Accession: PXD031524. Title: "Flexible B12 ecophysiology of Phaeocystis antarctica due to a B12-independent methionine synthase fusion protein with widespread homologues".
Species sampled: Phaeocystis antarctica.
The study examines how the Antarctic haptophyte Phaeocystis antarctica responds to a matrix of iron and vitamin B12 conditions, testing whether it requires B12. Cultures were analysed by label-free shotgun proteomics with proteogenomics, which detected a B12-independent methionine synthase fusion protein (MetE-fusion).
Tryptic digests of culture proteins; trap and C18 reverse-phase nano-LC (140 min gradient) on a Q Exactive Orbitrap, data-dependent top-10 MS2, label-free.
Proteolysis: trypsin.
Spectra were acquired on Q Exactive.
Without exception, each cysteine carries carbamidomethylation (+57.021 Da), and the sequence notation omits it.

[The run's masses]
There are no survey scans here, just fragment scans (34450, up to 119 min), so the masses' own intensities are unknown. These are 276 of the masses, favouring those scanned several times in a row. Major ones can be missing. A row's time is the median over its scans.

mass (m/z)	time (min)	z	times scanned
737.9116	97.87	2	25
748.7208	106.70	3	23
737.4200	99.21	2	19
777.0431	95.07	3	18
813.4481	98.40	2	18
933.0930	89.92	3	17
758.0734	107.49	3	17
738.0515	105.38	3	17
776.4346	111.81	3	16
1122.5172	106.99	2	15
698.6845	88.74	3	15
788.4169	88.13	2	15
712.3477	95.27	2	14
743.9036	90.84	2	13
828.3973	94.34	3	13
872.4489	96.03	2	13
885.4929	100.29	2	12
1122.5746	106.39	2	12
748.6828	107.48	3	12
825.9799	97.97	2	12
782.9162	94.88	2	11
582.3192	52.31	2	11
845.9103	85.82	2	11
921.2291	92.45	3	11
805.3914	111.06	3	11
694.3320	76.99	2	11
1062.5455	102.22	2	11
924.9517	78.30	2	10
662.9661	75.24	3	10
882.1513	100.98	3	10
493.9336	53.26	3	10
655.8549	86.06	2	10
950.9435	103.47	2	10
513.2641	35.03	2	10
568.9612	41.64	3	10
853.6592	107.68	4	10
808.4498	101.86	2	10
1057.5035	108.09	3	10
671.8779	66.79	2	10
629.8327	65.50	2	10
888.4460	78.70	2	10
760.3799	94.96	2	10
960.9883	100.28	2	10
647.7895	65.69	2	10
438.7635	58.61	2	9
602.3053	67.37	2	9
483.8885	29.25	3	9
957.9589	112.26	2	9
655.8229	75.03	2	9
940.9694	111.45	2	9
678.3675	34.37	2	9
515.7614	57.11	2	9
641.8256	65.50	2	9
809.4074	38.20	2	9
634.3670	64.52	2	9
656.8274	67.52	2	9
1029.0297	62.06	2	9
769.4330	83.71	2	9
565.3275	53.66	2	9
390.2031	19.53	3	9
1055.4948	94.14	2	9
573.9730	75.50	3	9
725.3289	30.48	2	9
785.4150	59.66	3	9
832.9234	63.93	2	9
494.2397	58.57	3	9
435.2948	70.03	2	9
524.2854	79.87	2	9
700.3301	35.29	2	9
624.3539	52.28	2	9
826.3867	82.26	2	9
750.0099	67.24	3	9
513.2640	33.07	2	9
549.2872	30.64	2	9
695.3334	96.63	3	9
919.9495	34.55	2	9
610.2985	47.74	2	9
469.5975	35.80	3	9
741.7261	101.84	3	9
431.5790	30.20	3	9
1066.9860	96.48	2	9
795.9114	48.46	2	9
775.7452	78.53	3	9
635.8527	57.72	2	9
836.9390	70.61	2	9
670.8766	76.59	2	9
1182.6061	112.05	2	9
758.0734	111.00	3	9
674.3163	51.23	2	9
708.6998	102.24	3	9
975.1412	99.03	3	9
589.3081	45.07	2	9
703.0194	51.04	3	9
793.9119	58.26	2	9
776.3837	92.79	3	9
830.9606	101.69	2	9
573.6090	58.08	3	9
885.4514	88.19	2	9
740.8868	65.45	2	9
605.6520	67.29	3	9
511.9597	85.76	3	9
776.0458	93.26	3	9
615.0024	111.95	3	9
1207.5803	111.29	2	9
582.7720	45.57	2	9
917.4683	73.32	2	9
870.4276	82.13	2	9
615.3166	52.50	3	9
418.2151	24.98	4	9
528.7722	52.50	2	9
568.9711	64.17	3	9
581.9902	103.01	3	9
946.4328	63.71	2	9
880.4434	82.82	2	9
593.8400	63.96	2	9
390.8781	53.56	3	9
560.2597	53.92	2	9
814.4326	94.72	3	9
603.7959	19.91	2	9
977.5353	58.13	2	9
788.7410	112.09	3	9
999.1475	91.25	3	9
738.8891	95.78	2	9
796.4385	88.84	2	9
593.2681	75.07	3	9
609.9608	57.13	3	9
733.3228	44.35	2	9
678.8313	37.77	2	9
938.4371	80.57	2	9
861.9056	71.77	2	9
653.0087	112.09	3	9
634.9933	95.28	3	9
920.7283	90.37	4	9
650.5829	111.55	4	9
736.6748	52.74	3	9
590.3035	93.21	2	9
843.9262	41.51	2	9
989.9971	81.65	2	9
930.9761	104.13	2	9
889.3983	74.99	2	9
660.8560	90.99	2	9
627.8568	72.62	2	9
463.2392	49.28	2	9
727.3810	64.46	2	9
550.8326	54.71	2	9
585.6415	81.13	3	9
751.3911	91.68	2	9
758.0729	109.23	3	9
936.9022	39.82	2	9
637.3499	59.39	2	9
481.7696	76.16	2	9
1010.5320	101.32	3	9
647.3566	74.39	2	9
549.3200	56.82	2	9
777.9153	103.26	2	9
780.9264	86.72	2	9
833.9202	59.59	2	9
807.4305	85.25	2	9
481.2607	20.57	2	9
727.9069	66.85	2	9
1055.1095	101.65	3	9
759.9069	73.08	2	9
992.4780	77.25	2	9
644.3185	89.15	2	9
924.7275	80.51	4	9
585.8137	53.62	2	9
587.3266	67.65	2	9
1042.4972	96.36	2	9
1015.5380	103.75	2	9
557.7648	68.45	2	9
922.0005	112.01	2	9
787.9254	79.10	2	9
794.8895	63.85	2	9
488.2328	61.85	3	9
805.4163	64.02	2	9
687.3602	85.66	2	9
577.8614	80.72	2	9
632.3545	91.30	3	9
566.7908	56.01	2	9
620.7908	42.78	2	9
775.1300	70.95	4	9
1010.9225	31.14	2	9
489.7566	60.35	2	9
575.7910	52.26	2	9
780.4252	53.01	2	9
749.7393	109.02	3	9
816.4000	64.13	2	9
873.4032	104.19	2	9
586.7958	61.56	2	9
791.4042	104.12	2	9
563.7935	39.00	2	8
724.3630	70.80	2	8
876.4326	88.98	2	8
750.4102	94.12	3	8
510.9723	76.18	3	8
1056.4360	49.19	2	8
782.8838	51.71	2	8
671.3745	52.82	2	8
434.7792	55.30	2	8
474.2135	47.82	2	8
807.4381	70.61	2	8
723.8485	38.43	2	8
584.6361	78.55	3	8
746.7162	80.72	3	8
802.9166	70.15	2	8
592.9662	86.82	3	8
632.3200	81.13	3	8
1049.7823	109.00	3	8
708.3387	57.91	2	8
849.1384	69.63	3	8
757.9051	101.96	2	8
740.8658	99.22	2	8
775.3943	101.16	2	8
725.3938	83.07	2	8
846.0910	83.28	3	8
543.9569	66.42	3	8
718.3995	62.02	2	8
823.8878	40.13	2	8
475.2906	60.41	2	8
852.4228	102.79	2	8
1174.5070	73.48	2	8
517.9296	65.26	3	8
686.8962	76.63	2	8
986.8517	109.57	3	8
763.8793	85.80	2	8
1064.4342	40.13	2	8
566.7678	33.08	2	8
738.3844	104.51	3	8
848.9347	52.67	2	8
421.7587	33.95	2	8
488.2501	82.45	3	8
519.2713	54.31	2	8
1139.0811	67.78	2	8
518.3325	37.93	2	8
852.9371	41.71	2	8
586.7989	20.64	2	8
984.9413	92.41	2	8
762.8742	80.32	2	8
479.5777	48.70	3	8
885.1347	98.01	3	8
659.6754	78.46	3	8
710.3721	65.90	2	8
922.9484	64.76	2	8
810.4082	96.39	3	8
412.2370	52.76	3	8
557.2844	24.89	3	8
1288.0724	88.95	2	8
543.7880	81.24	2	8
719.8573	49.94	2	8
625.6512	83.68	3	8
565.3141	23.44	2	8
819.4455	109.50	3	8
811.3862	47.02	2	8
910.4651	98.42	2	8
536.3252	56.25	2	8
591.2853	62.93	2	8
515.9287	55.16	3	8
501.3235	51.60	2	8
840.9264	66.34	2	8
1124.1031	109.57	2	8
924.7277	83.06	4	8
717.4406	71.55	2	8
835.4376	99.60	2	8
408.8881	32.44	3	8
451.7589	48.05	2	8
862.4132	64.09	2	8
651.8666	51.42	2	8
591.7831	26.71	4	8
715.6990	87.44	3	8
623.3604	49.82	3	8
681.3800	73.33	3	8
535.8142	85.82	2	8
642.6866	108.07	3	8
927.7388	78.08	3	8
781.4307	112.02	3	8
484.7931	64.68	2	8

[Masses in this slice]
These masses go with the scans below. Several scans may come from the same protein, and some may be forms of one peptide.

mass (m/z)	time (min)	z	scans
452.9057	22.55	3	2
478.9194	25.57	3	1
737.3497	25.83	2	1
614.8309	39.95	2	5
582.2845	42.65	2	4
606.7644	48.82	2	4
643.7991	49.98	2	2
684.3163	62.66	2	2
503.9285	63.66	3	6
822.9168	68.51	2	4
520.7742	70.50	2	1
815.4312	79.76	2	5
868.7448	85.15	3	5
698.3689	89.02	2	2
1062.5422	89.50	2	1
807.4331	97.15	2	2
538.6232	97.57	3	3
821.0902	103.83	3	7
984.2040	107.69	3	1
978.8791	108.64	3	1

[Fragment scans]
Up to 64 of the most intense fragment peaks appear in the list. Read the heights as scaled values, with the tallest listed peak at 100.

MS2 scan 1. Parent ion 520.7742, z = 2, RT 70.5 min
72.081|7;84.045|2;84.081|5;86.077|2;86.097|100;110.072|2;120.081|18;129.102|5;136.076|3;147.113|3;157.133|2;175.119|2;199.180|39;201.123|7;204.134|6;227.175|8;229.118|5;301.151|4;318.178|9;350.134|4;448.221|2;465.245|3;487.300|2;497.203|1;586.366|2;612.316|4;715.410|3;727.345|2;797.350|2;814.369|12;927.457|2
Top candidate: LLSDFFNGK (confidence 0.99)
From: Heat shock protein 70 (PANT1444_LOCUS8553, A0A7S0HIU1)
Identified fragments: 84.081: imm K-NH3, 86.097: imm L/I, 120.081: imm F, 129.102: y1-H2O, 147.113: y1, 199.180: a2, 201.123: int LS, 204.134: y2, 227.175: b2, 301.151: y3-NH3, 318.178: y3, 350.134: int SDF, 448.221: y4-NH3, 465.245: y4, 497.203: int SDFF, 612.316: y5, 727.345: y6, 797.350: y7-NH3, 814.369: y7, 927.457: y8

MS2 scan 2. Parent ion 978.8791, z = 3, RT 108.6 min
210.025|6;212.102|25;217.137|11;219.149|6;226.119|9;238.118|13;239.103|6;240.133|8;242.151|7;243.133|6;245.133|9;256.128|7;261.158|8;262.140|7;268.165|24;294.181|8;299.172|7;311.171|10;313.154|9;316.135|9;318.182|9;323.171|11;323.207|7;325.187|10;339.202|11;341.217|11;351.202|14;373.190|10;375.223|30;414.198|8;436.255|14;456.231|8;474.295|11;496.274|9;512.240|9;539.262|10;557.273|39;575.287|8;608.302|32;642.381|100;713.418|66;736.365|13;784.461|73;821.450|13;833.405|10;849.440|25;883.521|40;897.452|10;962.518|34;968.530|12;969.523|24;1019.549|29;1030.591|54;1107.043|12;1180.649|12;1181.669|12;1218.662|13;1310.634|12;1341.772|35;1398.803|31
Top candidate: MLQTTPPQLGDAGLLGPTLFVAAPAVLDK (confidence 0.90)
From: AMP-dependent synthetase/ligase domain-containing protein (PANT1444_LOCUS4087, A0A7S0E8W3)
Identified fragments: 217.137: a2, 226.119: int PQ, 238.118: int GPT-H2O, 240.133: int AAP, 242.151: int LQ, 245.133: b2, 256.128: int GPT, 261.158: int LF, 262.140: y2, 268.165: int LGP, 299.172: int QLG, 311.171: int AAPA, 318.182: int FVA, 323.171: int PPQ, 339.202: int PQL, 341.217: int GLLG, 373.190: b3, 375.223: y3, 414.198: int QLGD, 436.255: int PPQL, 456.231: b4-H2O, 474.295: y4, 496.274: int PAVLD, 557.273: b5-H2O, 575.287: b5, 608.302: int PPQLGD, 642.381: y6, 713.418: y7, 784.461: y8, 883.521: y9, 897.452: b8, 1030.591: y10, 1180.649: y24(2+), 1310.634: b13, 1341.772: y13, 1398.803: y14

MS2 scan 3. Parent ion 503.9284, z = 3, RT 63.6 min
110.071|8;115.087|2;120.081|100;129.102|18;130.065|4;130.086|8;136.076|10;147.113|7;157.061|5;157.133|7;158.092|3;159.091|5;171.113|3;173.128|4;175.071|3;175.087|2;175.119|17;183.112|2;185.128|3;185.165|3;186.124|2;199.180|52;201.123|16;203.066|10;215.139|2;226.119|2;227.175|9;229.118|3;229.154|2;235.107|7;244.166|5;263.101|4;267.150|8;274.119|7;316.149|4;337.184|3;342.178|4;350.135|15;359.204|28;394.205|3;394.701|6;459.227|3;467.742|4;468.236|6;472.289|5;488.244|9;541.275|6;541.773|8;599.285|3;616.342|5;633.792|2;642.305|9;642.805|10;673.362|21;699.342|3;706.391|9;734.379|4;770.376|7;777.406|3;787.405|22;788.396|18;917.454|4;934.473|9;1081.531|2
Relative to scan 1, this peptide measures about 469.23 Da heavier. The peaks in common include scan 1's b2. Moved by the same mass: scan 1's y1 to 616.342 (y5 here), y2 to 673.362 (y6 here), y3 to 787.405 (y7 here), y4 to 934.473 (y8 here), y5 to 1081.531 (y9 here).
Top candidate: LLSDFFNGKEPSR (confidence 0.99)
From: Heat shock protein 70 (PANT1444_LOCUS8553, A0A7S0HIU1)
Identified fragments: 120.081: imm F, 158.092: y1-NH3, 173.128: int LS-CO, 175.071: int SD-CO, 175.119: y1, 183.112: int LS-H2O, 186.124: int GK, 199.180: a2, 201.123: int LS, 203.066: int SD, 227.175: b2, 235.107: int DF-CO, 263.101: int DF, 316.149: int LSD, 337.184: y6(2+), 342.178: y3-NH3, 350.135: int SDF, 359.204: y3, 394.205: y7(2+), 459.227: y8-NH3(2+), 467.742: y8(2+), 488.244: y4, 541.275: y9(2+), 541.773: y9(2+) iso1, 616.342: y5, 633.792: y11-NH3(2+), 642.305: y11(2+), 642.805: y11(2+) iso1, 673.362: y6, 770.376: y7-NH3, 787.405: y7, 917.454: y8-NH3, 934.473: y8, 1081.531: y9

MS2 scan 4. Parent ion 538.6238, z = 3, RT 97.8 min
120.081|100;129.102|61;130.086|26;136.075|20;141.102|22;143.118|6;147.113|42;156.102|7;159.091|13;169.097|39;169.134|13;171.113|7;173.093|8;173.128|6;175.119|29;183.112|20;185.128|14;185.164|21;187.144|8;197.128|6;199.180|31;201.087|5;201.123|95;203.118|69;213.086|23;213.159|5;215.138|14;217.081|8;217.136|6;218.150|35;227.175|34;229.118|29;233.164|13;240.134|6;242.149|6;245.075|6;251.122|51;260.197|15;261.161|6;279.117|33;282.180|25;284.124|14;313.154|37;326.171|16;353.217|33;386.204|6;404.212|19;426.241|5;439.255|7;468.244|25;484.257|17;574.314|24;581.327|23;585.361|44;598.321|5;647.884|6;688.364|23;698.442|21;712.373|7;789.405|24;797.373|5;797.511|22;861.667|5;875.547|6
Top candidate: IDPALAMLTNGLADAK (confidence 0.98)
From: STI1 domain-containing protein (PANT1444_LOCUS3404, A0A7S0E4X2)
Identified fragments: 129.102: y1-H2O, 130.086: y1-NH3, 147.113: y1, 201.123: a2, 218.150: y2, 229.118: b2, 242.149: int GLA, 282.180: int PAL, 284.124: int DPA, 326.171: b3, 353.217: int PALA, 386.204: y4-H2O, 404.212: y4, 484.257: int PALAM, 574.314: y6, 581.327: b6, 688.364: y7, 712.373: b7, 789.405: y8

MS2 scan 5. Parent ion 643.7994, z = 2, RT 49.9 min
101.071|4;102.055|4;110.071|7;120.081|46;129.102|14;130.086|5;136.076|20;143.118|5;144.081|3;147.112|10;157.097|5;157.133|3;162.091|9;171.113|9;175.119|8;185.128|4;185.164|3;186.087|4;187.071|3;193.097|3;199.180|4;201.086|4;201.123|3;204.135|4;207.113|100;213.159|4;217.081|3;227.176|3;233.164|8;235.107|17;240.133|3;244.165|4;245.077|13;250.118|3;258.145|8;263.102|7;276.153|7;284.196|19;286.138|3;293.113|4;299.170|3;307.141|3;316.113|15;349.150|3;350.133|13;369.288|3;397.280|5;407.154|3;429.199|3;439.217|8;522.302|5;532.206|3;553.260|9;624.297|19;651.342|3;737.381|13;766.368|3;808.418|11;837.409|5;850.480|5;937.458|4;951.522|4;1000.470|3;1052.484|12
Top candidate: SFDEAIANYEK (confidence 0.99)
From: STI1 domain-containing protein (PANT1444_LOCUS3404, A0A7S0E4X2)
Identified fragments: 102.055: imm E, 120.081: imm F, 129.102: y1-H2O, 130.086: y1-NH3, 136.076: imm Y, 147.112: y1, 157.133: int AI-CO, 185.128: int AI, 186.087: int AN, 201.086: int EA, 207.113: a2, 217.081: int DE-CO, 235.107: b2, 245.077: int DE, 258.145: y2-H2O, 263.102: int FD, 276.153: y2, 293.113: int YE, 299.170: int IAN, 316.113: int DEA, 349.150: int ANY, 350.133: b3, 407.154: int NYE, 429.199: int DEAI, 439.217: y3, 532.206: b5-H2O, 553.260: y4, 624.297: y5, 737.381: y6, 808.418: y7, 937.458: y8, 1052.484: y9

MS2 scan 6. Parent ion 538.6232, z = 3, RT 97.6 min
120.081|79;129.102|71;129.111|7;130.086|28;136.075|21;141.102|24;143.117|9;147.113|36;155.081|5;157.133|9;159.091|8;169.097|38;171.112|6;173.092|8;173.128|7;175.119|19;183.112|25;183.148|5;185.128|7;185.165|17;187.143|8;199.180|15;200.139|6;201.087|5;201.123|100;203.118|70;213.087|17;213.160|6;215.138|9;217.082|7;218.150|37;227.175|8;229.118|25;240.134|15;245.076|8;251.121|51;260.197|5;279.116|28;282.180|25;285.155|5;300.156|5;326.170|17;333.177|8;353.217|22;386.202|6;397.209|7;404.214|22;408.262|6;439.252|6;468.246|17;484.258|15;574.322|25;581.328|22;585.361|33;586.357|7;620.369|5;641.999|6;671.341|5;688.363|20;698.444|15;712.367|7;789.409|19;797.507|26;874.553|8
Same precursor as scan 4 and at about the same time. Shared peaks include scan 4's b6, b7, y1, y2, y4, y6, y7 and y8.
Top candidate: IDPALAMLTNGLADAK (confidence 0.99)
From: STI1 domain-containing protein (PANT1444_LOCUS3404, A0A7S0E4X2)
Identified fragments: 129.102: y1-H2O, 130.086: y1-NH3, 147.113: y1, 200.139: y2-H2O, 201.123: a2, 218.150: y2, 229.118: b2, 282.180: int PAL, 285.155: int NGL, 300.156: int LAD, 326.170: b3, 333.177: y3, 353.217: int PALA, 386.202: y4-H2O, 397.209: b4, 404.214: y4, 484.258: int PALAM, 574.322: y6, 581.328: b6, 671.341: y7-NH3, 688.363: y7, 712.367: b7, 789.409: y8

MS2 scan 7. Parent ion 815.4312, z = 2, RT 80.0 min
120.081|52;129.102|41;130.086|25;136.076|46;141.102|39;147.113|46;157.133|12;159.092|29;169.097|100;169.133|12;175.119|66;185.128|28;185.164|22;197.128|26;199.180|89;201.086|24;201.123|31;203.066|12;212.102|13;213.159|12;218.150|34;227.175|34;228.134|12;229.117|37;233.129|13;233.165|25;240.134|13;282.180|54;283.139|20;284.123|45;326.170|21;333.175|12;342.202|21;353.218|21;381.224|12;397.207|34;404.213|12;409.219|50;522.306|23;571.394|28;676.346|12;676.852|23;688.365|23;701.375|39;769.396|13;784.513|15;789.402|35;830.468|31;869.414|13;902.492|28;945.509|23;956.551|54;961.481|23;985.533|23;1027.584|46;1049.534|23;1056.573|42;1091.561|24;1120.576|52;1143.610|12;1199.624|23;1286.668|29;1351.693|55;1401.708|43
Compared with scan 4, this peptide measures about 16.00 Da heavier. The peaks in common include that scan's b2, b3, y1, y2, y4, y7 and y8.
Top candidate: IDPALAM[Oxidation]LTNGLADAK (confidence 0.99)
From: STI1 domain-containing protein (PANT1444_LOCUS3404, A0A7S0E4X2)
Identified fragments: 129.102: y1-H2O, 130.086: y1-NH3, 147.113: y1, 201.123: a2, 218.150: y2, 229.117: b2, 282.180: int PAL, 284.123: int DPA, 326.170: b3, 333.175: y3, 353.218: int PALA, 397.207: b4, 404.213: y4, 688.365: y7, 701.375: y14(2+), 789.402: y8, 902.492: y9, 985.533: y10-CH4SO, 1049.534: y10, 1056.573: y11-CH4SO, 1120.576: y11, 1286.668: y13-H2O

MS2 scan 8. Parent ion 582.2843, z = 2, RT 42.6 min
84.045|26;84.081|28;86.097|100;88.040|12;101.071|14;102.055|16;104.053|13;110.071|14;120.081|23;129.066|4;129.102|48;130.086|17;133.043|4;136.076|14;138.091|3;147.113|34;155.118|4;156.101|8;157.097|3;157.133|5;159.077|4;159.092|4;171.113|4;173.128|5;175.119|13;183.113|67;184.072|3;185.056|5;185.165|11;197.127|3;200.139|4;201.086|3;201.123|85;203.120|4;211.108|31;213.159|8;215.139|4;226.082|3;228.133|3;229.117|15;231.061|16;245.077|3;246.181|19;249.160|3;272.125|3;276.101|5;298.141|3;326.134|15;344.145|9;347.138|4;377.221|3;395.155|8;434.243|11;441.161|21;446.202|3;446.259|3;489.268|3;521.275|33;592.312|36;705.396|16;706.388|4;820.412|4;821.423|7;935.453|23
Top candidate: EVDDLASGMVK (confidence 0.99)
From: AMP-dependent synthetase/ligase domain-containing protein (PANT1444_LOCUS4087, A0A7S0E8W3)
Identified fragments: 84.045: imm E-H2O, 84.081: imm K-NH3, 86.097: imm L/I, 88.040: imm D, 102.055: a1, 104.053: imm M, 129.102: y1-H2O, 130.086: y1-NH3, 147.113: y1, 159.077: int AS, 201.123: a2, 211.108: b2-H2O, 229.117: b2, 231.061: int DD, 246.181: y2, 276.101: int SGM, 326.134: b3-H2O, 344.145: b3, 347.138: int ASGM, 377.221: y3, 434.243: y4, 441.161: b4-H2O, 521.275: y5, 592.312: y6, 705.396: y7, 935.453: y9

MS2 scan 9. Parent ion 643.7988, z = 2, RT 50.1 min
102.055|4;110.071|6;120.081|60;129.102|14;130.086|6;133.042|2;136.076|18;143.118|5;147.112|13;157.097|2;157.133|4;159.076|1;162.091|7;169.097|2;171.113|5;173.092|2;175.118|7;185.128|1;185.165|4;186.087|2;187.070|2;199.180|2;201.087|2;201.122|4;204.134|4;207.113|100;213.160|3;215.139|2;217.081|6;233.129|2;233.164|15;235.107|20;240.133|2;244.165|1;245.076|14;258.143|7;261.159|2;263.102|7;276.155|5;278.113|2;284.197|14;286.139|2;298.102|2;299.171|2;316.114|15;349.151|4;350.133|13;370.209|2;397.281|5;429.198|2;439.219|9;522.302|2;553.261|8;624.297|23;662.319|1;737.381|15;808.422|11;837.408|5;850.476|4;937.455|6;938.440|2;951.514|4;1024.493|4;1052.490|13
Same precursor as scan 5 and at about the same time. The peaks in common include scan 5's y2, y3, y4, y5, y6, y7, y8 and y9.
Top candidate: SFDEAIANYEK (confidence 0.99)
From: STI1 domain-containing protein (PANT1444_LOCUS3404, A0A7S0E4X2)
Identified fragments: 102.055: imm E, 120.081: imm F, 129.102: y1-H2O, 130.086: y1-NH3, 136.076: imm Y, 147.112: y1, 157.133: int AI-CO, 173.092: int EA-CO, 185.128: int AI, 186.087: int AN, 201.087: int EA, 207.113: a2, 217.081: int DE-CO, 235.107: b2, 245.076: int DE, 258.143: y2-H2O, 263.102: int FD, 276.155: y2, 278.113: int NY, 298.102: int DEA-H2O, 299.171: int IAN, 316.114: int DEA, 349.151: int ANY, 350.133: b3, 370.209: int AIAN, 429.198: int DEAI, 439.219: y3, 553.261: y4, 624.297: y5, 737.381: y6, 808.422: y7, 937.455: y8, 1052.490: y9

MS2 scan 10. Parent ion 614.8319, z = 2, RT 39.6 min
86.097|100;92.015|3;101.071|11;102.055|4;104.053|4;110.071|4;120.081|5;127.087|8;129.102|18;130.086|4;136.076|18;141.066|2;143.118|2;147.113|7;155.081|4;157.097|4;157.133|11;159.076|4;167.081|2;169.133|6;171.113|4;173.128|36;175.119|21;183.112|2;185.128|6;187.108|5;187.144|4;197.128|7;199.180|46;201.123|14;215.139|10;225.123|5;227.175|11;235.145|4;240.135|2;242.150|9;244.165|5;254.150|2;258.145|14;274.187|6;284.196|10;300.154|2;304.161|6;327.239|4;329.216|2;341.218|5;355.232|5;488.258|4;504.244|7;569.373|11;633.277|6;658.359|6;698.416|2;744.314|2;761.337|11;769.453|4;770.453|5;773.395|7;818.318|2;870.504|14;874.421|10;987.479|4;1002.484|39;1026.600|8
Top candidate: IIGAIQEAEER (confidence 0.99)
From: ATP synthase CF0 B subunit (atpF, G9FIC4)
Identified fragments: 86.097: imm L/I, 101.071: imm Q, 102.055: imm E, 143.118: int IG-CO, 157.133: int AI-CO, 171.113: int IG, 175.119: y1, 185.128: int AI, 199.180: a2, 227.175: b2, 242.150: int IQ, 284.196: b3, 304.161: y2, 327.239: a4, 355.232: b4, 504.244: y4, 633.277: y5, 744.314: y6-NH3, 761.337: y6, 874.421: y7, 1002.484: y9

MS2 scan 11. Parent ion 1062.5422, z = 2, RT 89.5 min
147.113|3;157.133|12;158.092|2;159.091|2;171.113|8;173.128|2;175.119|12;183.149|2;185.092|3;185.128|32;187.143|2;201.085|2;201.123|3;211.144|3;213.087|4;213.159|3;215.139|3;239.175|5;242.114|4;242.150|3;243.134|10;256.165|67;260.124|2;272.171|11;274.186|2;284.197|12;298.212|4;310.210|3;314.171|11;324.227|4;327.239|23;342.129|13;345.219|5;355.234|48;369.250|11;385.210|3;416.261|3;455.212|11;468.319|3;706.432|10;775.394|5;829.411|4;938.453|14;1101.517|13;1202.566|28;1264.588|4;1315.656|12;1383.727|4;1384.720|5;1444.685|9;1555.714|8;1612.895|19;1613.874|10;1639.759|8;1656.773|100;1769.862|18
Top candidate: AIAVLPDEITYYNNMAAVR (confidence 0.99)
From: STI1 domain-containing protein (PANT1444_LOCUS3404, A0A7S0E4X2)
Identified fragments: 157.133: a2, 158.092: y1-NH3, 171.113: int AV, 175.119: y1, 183.149: int LP-CO, 185.092: int PD-CO, 185.128: b2, 187.143: int IT-CO, 211.144: int LP, 213.087: int PD, 213.159: int VL, 215.139: int IT, 242.150: int AAV, 243.134: int EI, 256.165: b3, 274.186: y2, 284.197: int IAV, 310.210: int VLP, 327.239: a4, 342.129: int PDE, 345.219: y3, 355.234: b4, 416.261: y4, 455.212: int LPDE, 468.319: b5, 775.394: y7, 938.453: y8, 1101.517: y9, 1202.566: y10, 1315.656: y11, 1444.685: y12, 1639.759: y14-NH3, 1656.773: y14, 1769.862: y15

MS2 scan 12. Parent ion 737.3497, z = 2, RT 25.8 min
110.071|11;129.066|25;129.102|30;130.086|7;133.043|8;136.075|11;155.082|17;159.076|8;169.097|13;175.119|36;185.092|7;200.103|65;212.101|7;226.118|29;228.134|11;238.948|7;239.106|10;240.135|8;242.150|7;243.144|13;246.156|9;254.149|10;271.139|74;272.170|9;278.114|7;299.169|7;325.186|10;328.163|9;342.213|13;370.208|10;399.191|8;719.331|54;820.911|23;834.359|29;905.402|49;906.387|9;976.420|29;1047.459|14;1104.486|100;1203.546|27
Top candidate: GAAAVGAAADGASEEAR (confidence 0.99)
From: Uncharacterized protein (PANT1444_LOCUS5642, A0A7S0HHY6)
Identified fragments: 129.066: b2, 159.076: int AS, 175.119: y1, 200.103: b3, 228.134: int AVG, 242.150: int AAV, 243.144: a4, 246.156: y2, 271.139: b4, 299.169: int AAVG, 342.213: a5, 370.208: b5, 719.331: y7, 834.359: y8, 905.402: y9, 976.420: y10, 1047.459: y11, 1104.486: y12, 1203.546: y13

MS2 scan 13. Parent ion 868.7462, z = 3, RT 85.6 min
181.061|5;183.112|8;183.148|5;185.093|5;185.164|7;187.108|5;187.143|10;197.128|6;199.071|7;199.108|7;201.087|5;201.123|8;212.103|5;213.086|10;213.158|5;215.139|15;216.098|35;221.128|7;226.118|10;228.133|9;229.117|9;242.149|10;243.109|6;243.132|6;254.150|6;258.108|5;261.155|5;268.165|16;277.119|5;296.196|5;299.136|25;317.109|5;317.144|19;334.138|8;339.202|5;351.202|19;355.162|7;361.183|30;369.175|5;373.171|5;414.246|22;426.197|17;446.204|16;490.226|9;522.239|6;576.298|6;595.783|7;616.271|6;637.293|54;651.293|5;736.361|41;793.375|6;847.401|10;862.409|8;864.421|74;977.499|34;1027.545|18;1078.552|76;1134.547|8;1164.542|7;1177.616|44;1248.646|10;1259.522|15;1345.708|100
Top candidate: SQTFSTYSDNQPAVTIQVFEGER (confidence 0.99)
From: Heat shock protein 70 (PANT1444_LOCUS8553, A0A7S0HIU1)
Identified fragments: 183.112: int VT-H2O, 187.143: int TI-CO, 197.128: int TI-H2O, 199.071: b2-NH3, 201.123: int VT, 215.139: int TI, 216.098: b2, 226.118: int QP, 228.133: int QV, 242.149: int IQ, 243.109: int NQ, 268.165: int PAV, 277.119: int FE, 299.136: b3-H2O, 317.109: int SDN, 317.144: b3, 334.138: int FEG, 361.183: y3, 446.204: b4-H2O, 490.226: y4, 637.293: y5, 736.361: y6, 847.401: y7-NH3, 864.421: y7, 977.499: y8, 1078.552: y9, 1177.616: y10, 1248.646: y11, 1259.522: b11, 1345.708: y12

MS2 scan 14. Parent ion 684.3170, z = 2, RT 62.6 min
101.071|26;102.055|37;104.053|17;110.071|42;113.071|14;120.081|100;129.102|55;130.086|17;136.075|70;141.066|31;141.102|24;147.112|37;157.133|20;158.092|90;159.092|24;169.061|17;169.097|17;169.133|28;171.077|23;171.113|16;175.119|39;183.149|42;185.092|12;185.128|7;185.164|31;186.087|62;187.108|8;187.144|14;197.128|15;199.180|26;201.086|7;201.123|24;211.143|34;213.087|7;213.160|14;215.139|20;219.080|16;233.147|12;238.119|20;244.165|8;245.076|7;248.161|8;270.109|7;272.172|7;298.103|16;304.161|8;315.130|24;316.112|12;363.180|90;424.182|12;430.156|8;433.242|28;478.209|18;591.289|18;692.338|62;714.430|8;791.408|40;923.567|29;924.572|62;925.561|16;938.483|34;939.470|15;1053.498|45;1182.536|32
Top candidate: NAEDFVTIDGMR (confidence 0.99)
From: AMP-dependent synthetase/ligase domain-containing protein (PANT1444_LOCUS4087, A0A7S0E8W3)
Identified fragments: 102.055: imm E, 104.053: imm M, 120.081: imm F, 158.092: a2, 169.061: b2-NH3, 175.119: y1, 186.087: b2, 187.144: int TI-CO, 197.128: int TI-H2O, 201.086: int AE, 201.123: int VT, 215.139: int TI, 245.076: int ED, 298.103: b3-NH3, 315.130: b3, 316.112: int AED, 363.180: y3, 430.156: b4, 478.209: y4, 591.289: y5, 692.338: y6, 791.408: y7, 938.483: y8, 1053.498: y9, 1182.536: y10

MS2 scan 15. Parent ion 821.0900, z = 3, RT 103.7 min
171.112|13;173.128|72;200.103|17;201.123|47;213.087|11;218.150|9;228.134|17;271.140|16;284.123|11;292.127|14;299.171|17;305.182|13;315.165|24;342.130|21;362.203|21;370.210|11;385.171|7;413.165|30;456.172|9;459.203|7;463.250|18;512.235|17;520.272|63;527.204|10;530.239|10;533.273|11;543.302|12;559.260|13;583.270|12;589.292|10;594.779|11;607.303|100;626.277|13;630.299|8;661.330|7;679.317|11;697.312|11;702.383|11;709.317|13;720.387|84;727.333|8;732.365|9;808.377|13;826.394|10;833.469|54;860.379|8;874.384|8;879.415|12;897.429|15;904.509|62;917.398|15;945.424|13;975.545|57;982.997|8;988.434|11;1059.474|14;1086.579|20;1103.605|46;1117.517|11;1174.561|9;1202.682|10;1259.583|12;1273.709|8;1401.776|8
Top candidate: SINPDEAVAYGAAVQAAILSGTGSAK (confidence 0.99)
From: Heat shock protein 70 (PANT1444_LOCUS8553, A0A7S0HIU1)
Identified fragments: 171.112: int AV, 173.128: a2, 200.103: int QA, 201.123: b2, 213.087: int PD, 218.150: y2, 228.134: int IN, 271.140: int QAA, 292.127: int AYG, 299.171: int AVQ, 305.182: y3, 315.165: b3, 342.130: int PDE, 362.203: y4, 370.210: int AAVQ, 413.165: int PDEA, 456.172: int NPDE, 463.250: y5, 512.235: int PDEAV, 520.272: y6, 543.302: y12-H2O(2+), 583.270: int PDEAVA, 589.292: y7-H2O, 607.303: y7, 702.383: y8-H2O, 709.317: b7-H2O, 720.387: y8, 808.377: b8-H2O, 826.394: b8, 833.469: y9, 879.415: b9-H2O, 897.429: b9, 904.509: y10, 975.545: y11, 1086.579: y12-NH3, 1103.605: y12, 1117.517: b11, 1202.682: y13, 1259.583: b13, 1273.709: y14, 1401.776: y16

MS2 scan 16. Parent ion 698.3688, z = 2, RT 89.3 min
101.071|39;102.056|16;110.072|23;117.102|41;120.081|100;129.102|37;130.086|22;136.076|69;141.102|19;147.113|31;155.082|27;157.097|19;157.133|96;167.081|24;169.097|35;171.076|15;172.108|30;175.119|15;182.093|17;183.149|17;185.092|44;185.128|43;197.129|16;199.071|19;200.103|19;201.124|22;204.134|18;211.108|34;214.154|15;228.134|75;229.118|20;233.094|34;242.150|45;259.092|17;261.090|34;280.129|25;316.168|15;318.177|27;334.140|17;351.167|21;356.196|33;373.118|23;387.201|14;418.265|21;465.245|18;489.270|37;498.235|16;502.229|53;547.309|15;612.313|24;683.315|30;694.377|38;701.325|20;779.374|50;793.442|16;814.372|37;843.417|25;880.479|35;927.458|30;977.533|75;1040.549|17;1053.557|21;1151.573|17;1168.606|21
Relative to scan 1, the neutral mass is about 355.19 Da heavier. The peaks in common include that scan's y1, y2, y3, y4, y5, y7 and y8.
Top candidate: VQQLLSDFFNGK (confidence 0.99)
From: Heat shock protein 70 (PANT1444_LOCUS8553, A0A7S0HIU1)
Identified fragments: 101.071: imm Q, 120.081: imm F, 129.102: y1-H2O, 130.086: y1-NH3, 147.113: y1, 204.134: y2, 211.108: b2-NH3, 228.134: b2, 318.177: y3, 356.196: b3, 465.245: y4, 612.313: y5, 814.372: y7, 927.458: y8, 1040.549: y9, 1151.573: y10-NH3, 1168.606: y10
Apparently also in the isolation window: QAPAFADLDTSPSVFETGIK/3 at m/z 698.68, with 200.103: b2, 418.265: y4, 547.309: y5, 694.377: y6, 701.325: b7, 793.442: y7, 880.479: y8, 977.533: y9

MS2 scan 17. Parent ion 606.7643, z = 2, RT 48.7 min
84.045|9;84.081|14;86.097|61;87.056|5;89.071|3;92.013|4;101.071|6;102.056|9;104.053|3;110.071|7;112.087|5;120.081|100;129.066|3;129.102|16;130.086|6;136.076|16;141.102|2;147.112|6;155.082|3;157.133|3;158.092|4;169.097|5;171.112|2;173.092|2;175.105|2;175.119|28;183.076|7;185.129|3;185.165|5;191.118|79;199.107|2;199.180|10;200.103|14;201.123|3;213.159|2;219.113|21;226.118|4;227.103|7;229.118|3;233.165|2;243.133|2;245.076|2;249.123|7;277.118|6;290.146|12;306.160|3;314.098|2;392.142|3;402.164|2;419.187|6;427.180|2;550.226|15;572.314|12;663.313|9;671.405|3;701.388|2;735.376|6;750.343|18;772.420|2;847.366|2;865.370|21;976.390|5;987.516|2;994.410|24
Top candidate: AFEDSLMEDR (confidence 0.99)
From: STI1 domain-containing protein (PANT1444_LOCUS3404, A0A7S0E4X2)
Identified fragments: 84.045: imm E-H2O, 86.097: imm L/I, 102.056: imm E, 104.053: imm M, 112.087: imm R-NH3, 120.081: imm F, 158.092: y1-NH3, 175.119: y1, 191.118: a2, 201.123: int SL, 219.113: b2, 245.076: int ED, 249.123: int FE-CO, 277.118: int FE, 290.146: y2, 392.142: int FED, 402.164: y3-NH3, 419.187: y3, 550.226: y4, 663.313: y5, 750.343: y6, 847.366: y7-H2O, 865.370: y7, 976.390: y8-H2O, 994.410: y8

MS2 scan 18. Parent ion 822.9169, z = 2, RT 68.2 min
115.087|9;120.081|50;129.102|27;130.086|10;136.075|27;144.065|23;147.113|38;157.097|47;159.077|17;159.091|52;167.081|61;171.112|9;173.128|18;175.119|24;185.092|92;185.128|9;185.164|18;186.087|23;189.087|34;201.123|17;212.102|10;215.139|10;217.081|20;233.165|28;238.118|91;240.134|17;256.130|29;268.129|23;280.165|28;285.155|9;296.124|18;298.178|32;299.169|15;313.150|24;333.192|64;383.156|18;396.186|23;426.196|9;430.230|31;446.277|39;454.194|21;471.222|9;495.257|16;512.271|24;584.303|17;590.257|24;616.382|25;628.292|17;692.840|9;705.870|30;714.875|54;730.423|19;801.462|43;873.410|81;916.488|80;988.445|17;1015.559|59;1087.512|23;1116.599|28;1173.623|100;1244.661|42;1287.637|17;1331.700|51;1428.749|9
Top candidate: DTPSAGTVDANGLLWK (confidence 0.99)
From: AMP-dependent synthetase/ligase domain-containing protein (PANT1444_LOCUS4087, A0A7S0E8W3)
Identified fragments: 129.102: y1-H2O, 130.086: y1-NH3, 147.113: y1, 157.097: int PS-CO, 159.077: int SA, 159.091: imm W, 167.081: int PS-H2O, 171.112: int GL, 173.128: int TV-CO, 185.092: int PS, 186.087: int AN, 189.087: a2, 201.123: int TV, 217.081: b2, 238.118: int PSA-H2O, 256.130: int PSA, 285.155: int NGL, 296.124: b3-H2O, 313.150: int PSAG, 333.192: y2, 383.156: b4-H2O, 446.277: y3, 454.194: b5-H2O, 616.382: y5, 705.870: y14-H2O(2+), 714.875: y14(2+), 730.423: y6, 801.462: y7, 916.488: y8, 1015.559: y9, 1116.599: y10, 1173.623: y11, 1244.661: y12, 1331.700: y13, 1428.749: y14

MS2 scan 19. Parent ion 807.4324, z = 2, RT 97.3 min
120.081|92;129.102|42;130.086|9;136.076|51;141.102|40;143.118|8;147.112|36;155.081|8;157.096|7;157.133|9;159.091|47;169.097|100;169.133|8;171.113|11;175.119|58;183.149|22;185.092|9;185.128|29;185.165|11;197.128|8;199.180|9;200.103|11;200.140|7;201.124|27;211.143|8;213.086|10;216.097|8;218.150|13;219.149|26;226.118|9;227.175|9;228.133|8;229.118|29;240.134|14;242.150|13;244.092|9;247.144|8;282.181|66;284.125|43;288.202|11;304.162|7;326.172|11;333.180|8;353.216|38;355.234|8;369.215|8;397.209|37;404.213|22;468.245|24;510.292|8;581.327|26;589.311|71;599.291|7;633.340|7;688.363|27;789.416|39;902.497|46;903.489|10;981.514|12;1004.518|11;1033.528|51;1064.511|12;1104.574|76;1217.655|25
Same neutral mass as scan 4, in a different charge state. Shared peaks include scan 4's b2, b3, b6, y1, y2, y4, y7 and y8.
Top candidate: IDPALAMLTNGLADAK (confidence 0.99)
From: STI1 domain-containing protein (PANT1444_LOCUS3404, A0A7S0E4X2)
Identified fragments: 129.102: y1-H2O, 130.086: y1-NH3, 147.112: y1, 200.140: y2-H2O, 201.124: a2, 218.150: y2, 229.118: b2, 242.150: int GLA, 282.181: int PAL, 284.125: int DPA, 326.172: b3, 333.180: y3, 353.216: int PALA, 369.215: a4, 397.209: b4, 404.213: y4, 510.292: b5, 581.327: b6, 688.363: y7, 789.416: y8, 902.497: y9, 1033.528: y10, 1104.574: y11, 1217.655: y12

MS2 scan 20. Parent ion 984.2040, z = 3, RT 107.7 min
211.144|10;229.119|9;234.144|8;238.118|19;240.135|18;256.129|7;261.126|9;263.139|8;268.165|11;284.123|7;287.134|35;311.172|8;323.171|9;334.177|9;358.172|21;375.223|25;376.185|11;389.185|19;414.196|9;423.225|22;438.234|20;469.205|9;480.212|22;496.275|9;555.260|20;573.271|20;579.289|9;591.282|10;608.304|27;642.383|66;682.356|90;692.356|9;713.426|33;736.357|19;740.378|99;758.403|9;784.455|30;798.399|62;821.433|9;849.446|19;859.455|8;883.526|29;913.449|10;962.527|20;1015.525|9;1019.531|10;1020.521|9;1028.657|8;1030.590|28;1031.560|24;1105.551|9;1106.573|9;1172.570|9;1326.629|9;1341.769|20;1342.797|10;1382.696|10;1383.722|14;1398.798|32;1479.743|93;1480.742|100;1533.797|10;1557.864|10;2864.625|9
Compared with scan 2, this peptide measures about 15.97 Da heavier. Shared peaks include scan 2's y3, y6, y7, y8, y9, y10, y13 and y14. Moved by the same mass: that scan's b13 to 1326.629.
Top candidate: M[Oxidation]LQTTPPQLGDAGLLGPTLFVAAPAVLDK (confidence 0.90)
From: AMP-dependent synthetase/ligase domain-containing protein (PANT1444_LOCUS4087, A0A7S0E8W3)
Identified fragments: 238.118: int GPT-H2O, 240.135: int AAP, 256.129: int GPT, 261.126: b2, 268.165: int LGP, 311.172: int AAPA, 323.171: int PPQ, 375.223: y3, 389.185: b3, 414.196: int QLGD, 496.275: int PAVLD, 573.271: b5-H2O, 591.282: b5, 608.304: int PPQLGD, 642.383: y6, 713.426: y7, 784.455: y8, 849.446: b8-CH4SO, 883.526: y9, 913.449: b8, 962.527: b9-CH4SO, 1030.590: y10, 1326.629: b13, 1341.769: y13, 1398.798: y14

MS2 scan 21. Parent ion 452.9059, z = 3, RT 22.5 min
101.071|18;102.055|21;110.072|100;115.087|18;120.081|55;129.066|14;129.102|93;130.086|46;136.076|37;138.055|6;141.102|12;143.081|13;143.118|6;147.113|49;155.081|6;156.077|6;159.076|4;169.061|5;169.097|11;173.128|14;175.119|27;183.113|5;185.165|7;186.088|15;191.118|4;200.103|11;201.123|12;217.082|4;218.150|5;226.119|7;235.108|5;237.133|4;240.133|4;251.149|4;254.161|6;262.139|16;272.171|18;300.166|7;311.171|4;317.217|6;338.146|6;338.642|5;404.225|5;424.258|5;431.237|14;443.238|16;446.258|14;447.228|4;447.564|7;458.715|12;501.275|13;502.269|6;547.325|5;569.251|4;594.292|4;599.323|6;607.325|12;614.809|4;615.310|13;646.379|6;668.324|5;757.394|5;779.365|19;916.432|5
Top candidate: KGAALHGQGQFDK (confidence 0.99)
From: STI1 domain-containing protein (PANT1444_LOCUS3404, A0A7S0E4X2)
Identified fragments: 101.071: imm Q, 110.072: imm H, 120.081: b3-H2O(2+), 129.102: y1-H2O, 130.086: y1-NH3, 147.113: y1, 169.097: b2-NH3, 200.103: int GAA, 240.133: b3-NH3, 262.139: y2, 311.171: b4-NH3, 424.258: b5-NH3, 447.228: parent-NH3(3+), 447.564: parent-NH3(3+) iso1, 458.715: y8(2+), 594.292: y5, 614.809: y12(2+), 779.365: y7, 916.432: y8

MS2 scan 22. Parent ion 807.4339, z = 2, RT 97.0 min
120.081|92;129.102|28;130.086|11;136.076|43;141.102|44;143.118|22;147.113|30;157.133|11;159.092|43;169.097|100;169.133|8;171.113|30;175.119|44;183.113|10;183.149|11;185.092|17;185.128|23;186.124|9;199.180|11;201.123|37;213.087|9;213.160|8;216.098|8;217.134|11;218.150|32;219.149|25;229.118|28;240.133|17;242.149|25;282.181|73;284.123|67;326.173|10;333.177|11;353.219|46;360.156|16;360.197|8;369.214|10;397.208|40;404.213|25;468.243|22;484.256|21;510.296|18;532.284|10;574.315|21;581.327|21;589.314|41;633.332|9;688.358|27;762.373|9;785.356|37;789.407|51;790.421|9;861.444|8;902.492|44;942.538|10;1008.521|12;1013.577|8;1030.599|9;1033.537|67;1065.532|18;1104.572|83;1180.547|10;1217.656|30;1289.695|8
The same precursor as scan 19 and at about the same time. The peaks in common include scan 19's y3, y4, y7, y8, y9, y10, y11 and y12.
Top candidate: IDPALAMLTNGLADAK (confidence 0.99)
From: STI1 domain-containing protein (PANT1444_LOCUS3404, A0A7S0E4X2)
Identified fragments: 129.102: y1-H2O, 130.086: y1-NH3, 147.113: y1, 201.123: a2, 218.150: y2, 229.118: b2, 242.149: int GLA, 282.181: int PAL, 284.123: int DPA, 326.173: b3, 333.177: y3, 353.219: int PALA, 369.214: a4, 397.208: b4, 404.213: y4, 484.256: int PALAM, 510.296: b5, 574.315: y6, 581.327: b6, 688.358: y7, 789.407: y8, 902.492: y9, 1033.537: y10, 1104.572: y11, 1217.656: y12

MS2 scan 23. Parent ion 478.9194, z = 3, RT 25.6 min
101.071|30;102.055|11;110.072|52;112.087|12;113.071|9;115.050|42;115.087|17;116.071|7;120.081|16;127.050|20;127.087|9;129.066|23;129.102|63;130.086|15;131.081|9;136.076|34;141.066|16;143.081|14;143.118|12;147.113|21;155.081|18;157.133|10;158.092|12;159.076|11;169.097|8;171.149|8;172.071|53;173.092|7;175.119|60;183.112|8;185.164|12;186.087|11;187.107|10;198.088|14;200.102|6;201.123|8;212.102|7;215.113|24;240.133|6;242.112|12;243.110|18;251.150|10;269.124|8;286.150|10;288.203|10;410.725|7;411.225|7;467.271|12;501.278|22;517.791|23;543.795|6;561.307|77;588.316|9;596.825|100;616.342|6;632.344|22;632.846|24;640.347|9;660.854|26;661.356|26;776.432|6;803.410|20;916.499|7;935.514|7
Top candidate: GGGAASTLYRPTQR (confidence 0.99)
From: 60S acidic ribosomal protein P1 (PANT1444_LOCUS2006, A0A7S0E2D2)
Identified fragments: 101.071: imm Q, 112.087: imm R-NH3, 115.050: b2, 115.087: int AA-CO, 129.066: int GA, 131.081: int AS-CO, 136.076: imm Y, 141.066: int AS-H2O, 143.081: int AA, 158.092: y1-NH3, 159.076: int AS, 172.071: b3, 175.119: y1, 186.087: int GGA, 200.102: int GAA, 215.113: a4, 243.110: b4, 286.150: y2-NH3, 410.725: y6(2+), 411.225: y6(2+) iso1, 467.271: y7(2+), 501.278: y4, 517.791: y8(2+), 561.307: y9(2+), 588.316: y10-NH3(2+), 596.825: y10(2+), 632.344: y11(2+), 632.846: y11(2+) iso1, 640.347: y5-NH3, 660.854: y12(2+), 661.356: y12(2+) iso1, 803.410: y6-NH3, 916.499: y7-NH3

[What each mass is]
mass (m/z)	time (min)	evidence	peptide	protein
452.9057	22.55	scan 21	KGAALHGQGQFDK	STI1 domain-containing protein (A0A7S0E4X2)
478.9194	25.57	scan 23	GGGAASTLYRPTQR	60S acidic ribosomal protein P1 (A0A7S0E2D2)
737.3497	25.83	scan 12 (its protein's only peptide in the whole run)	GAAAVGAAADGASEEAR	Uncharacterized protein (A0A7S0HHY6) (rests on one peptide)
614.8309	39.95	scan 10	IIGAIQEAEER	atpF
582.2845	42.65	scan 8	EVDDLASGMVK	AMP-dependent synthetase/ligase domain-containing protein (A0A7S0E8W3)
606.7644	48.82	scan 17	AFEDSLMEDR	STI1 domain-containing protein (A0A7S0E4X2)
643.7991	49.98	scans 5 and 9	SFDEAIANYEK	STI1 domain-containing protein (A0A7S0E4X2)
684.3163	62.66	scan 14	NAEDFVTIDGMR	AMP-dependent synthetase/ligase domain-containing protein (A0A7S0E8W3)
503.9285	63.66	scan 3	LLSDFFNGKEPSR	Heat shock protein 70 (A0A7S0HIU1)
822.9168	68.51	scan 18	DTPSAGTVDANGLLWK	AMP-dependent synthetase/ligase domain-containing protein (A0A7S0E8W3)
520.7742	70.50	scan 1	LLSDFFNGK	Heat shock protein 70 (A0A7S0HIU1)
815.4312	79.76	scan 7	IDPALAM[Oxidation]LTNGLADAK	STI1 domain-containing protein (A0A7S0E4X2)
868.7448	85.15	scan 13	SQTFSTYSDNQPAVTIQVFEGER	Heat shock protein 70 (A0A7S0HIU1)
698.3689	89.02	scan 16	VQQLLSDFFNGK	Heat shock protein 70 (A0A7S0HIU1)
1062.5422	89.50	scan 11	AIAVLPDEITYYNNMAAVR	STI1 domain-containing protein (A0A7S0E4X2)
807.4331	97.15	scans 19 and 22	IDPALAMLTNGLADAK	STI1 domain-containing protein (A0A7S0E4X2)
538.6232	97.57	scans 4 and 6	IDPALAMLTNGLADAK	STI1 domain-containing protein (A0A7S0E4X2)
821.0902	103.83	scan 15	SINPDEAVAYGAAVQAAILSGTGSAK	Heat shock protein 70 (A0A7S0HIU1)
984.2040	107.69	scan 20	M[Oxidation]LQTTPPQLGDAGLLGPTLFVAAPAVLDK	AMP-dependent synthetase/ligase domain-containing protein (A0A7S0E8W3)
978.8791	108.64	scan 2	MLQTTPPQLGDAGLLGPTLFVAAPAVLDK	AMP-dependent synthetase/ligase domain-containing protein (A0A7S0E8W3)

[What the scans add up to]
- Scans 1, 3, 13, 15 and 16: 5 peptides of Heat shock protein 70 (PANT1444_LOCUS8553, A0A7S0HIU1). These scans cover residues 63-104 and 142-164 of its 223 residues.
- Scans 2, 8, 14, 18 and 20: 4 peptides of AMP-dependent synthetase/ligase domain-containing protein (PANT1444_LOCUS4087, A0A7S0E8W3). These scans cover residues 18-33, 101-111, 330-358 and 532-543 of its 574 residues.
- Scans 4, 5, 6, 7, 9, 11, 17, 19, 21 and 22: 5 peptides of STI1 domain-containing protein (PANT1444_LOCUS3404, A0A7S0E4X2). These scans cover residues 75-87, 98-113, 250-279 and 332-341 of its 383 residues.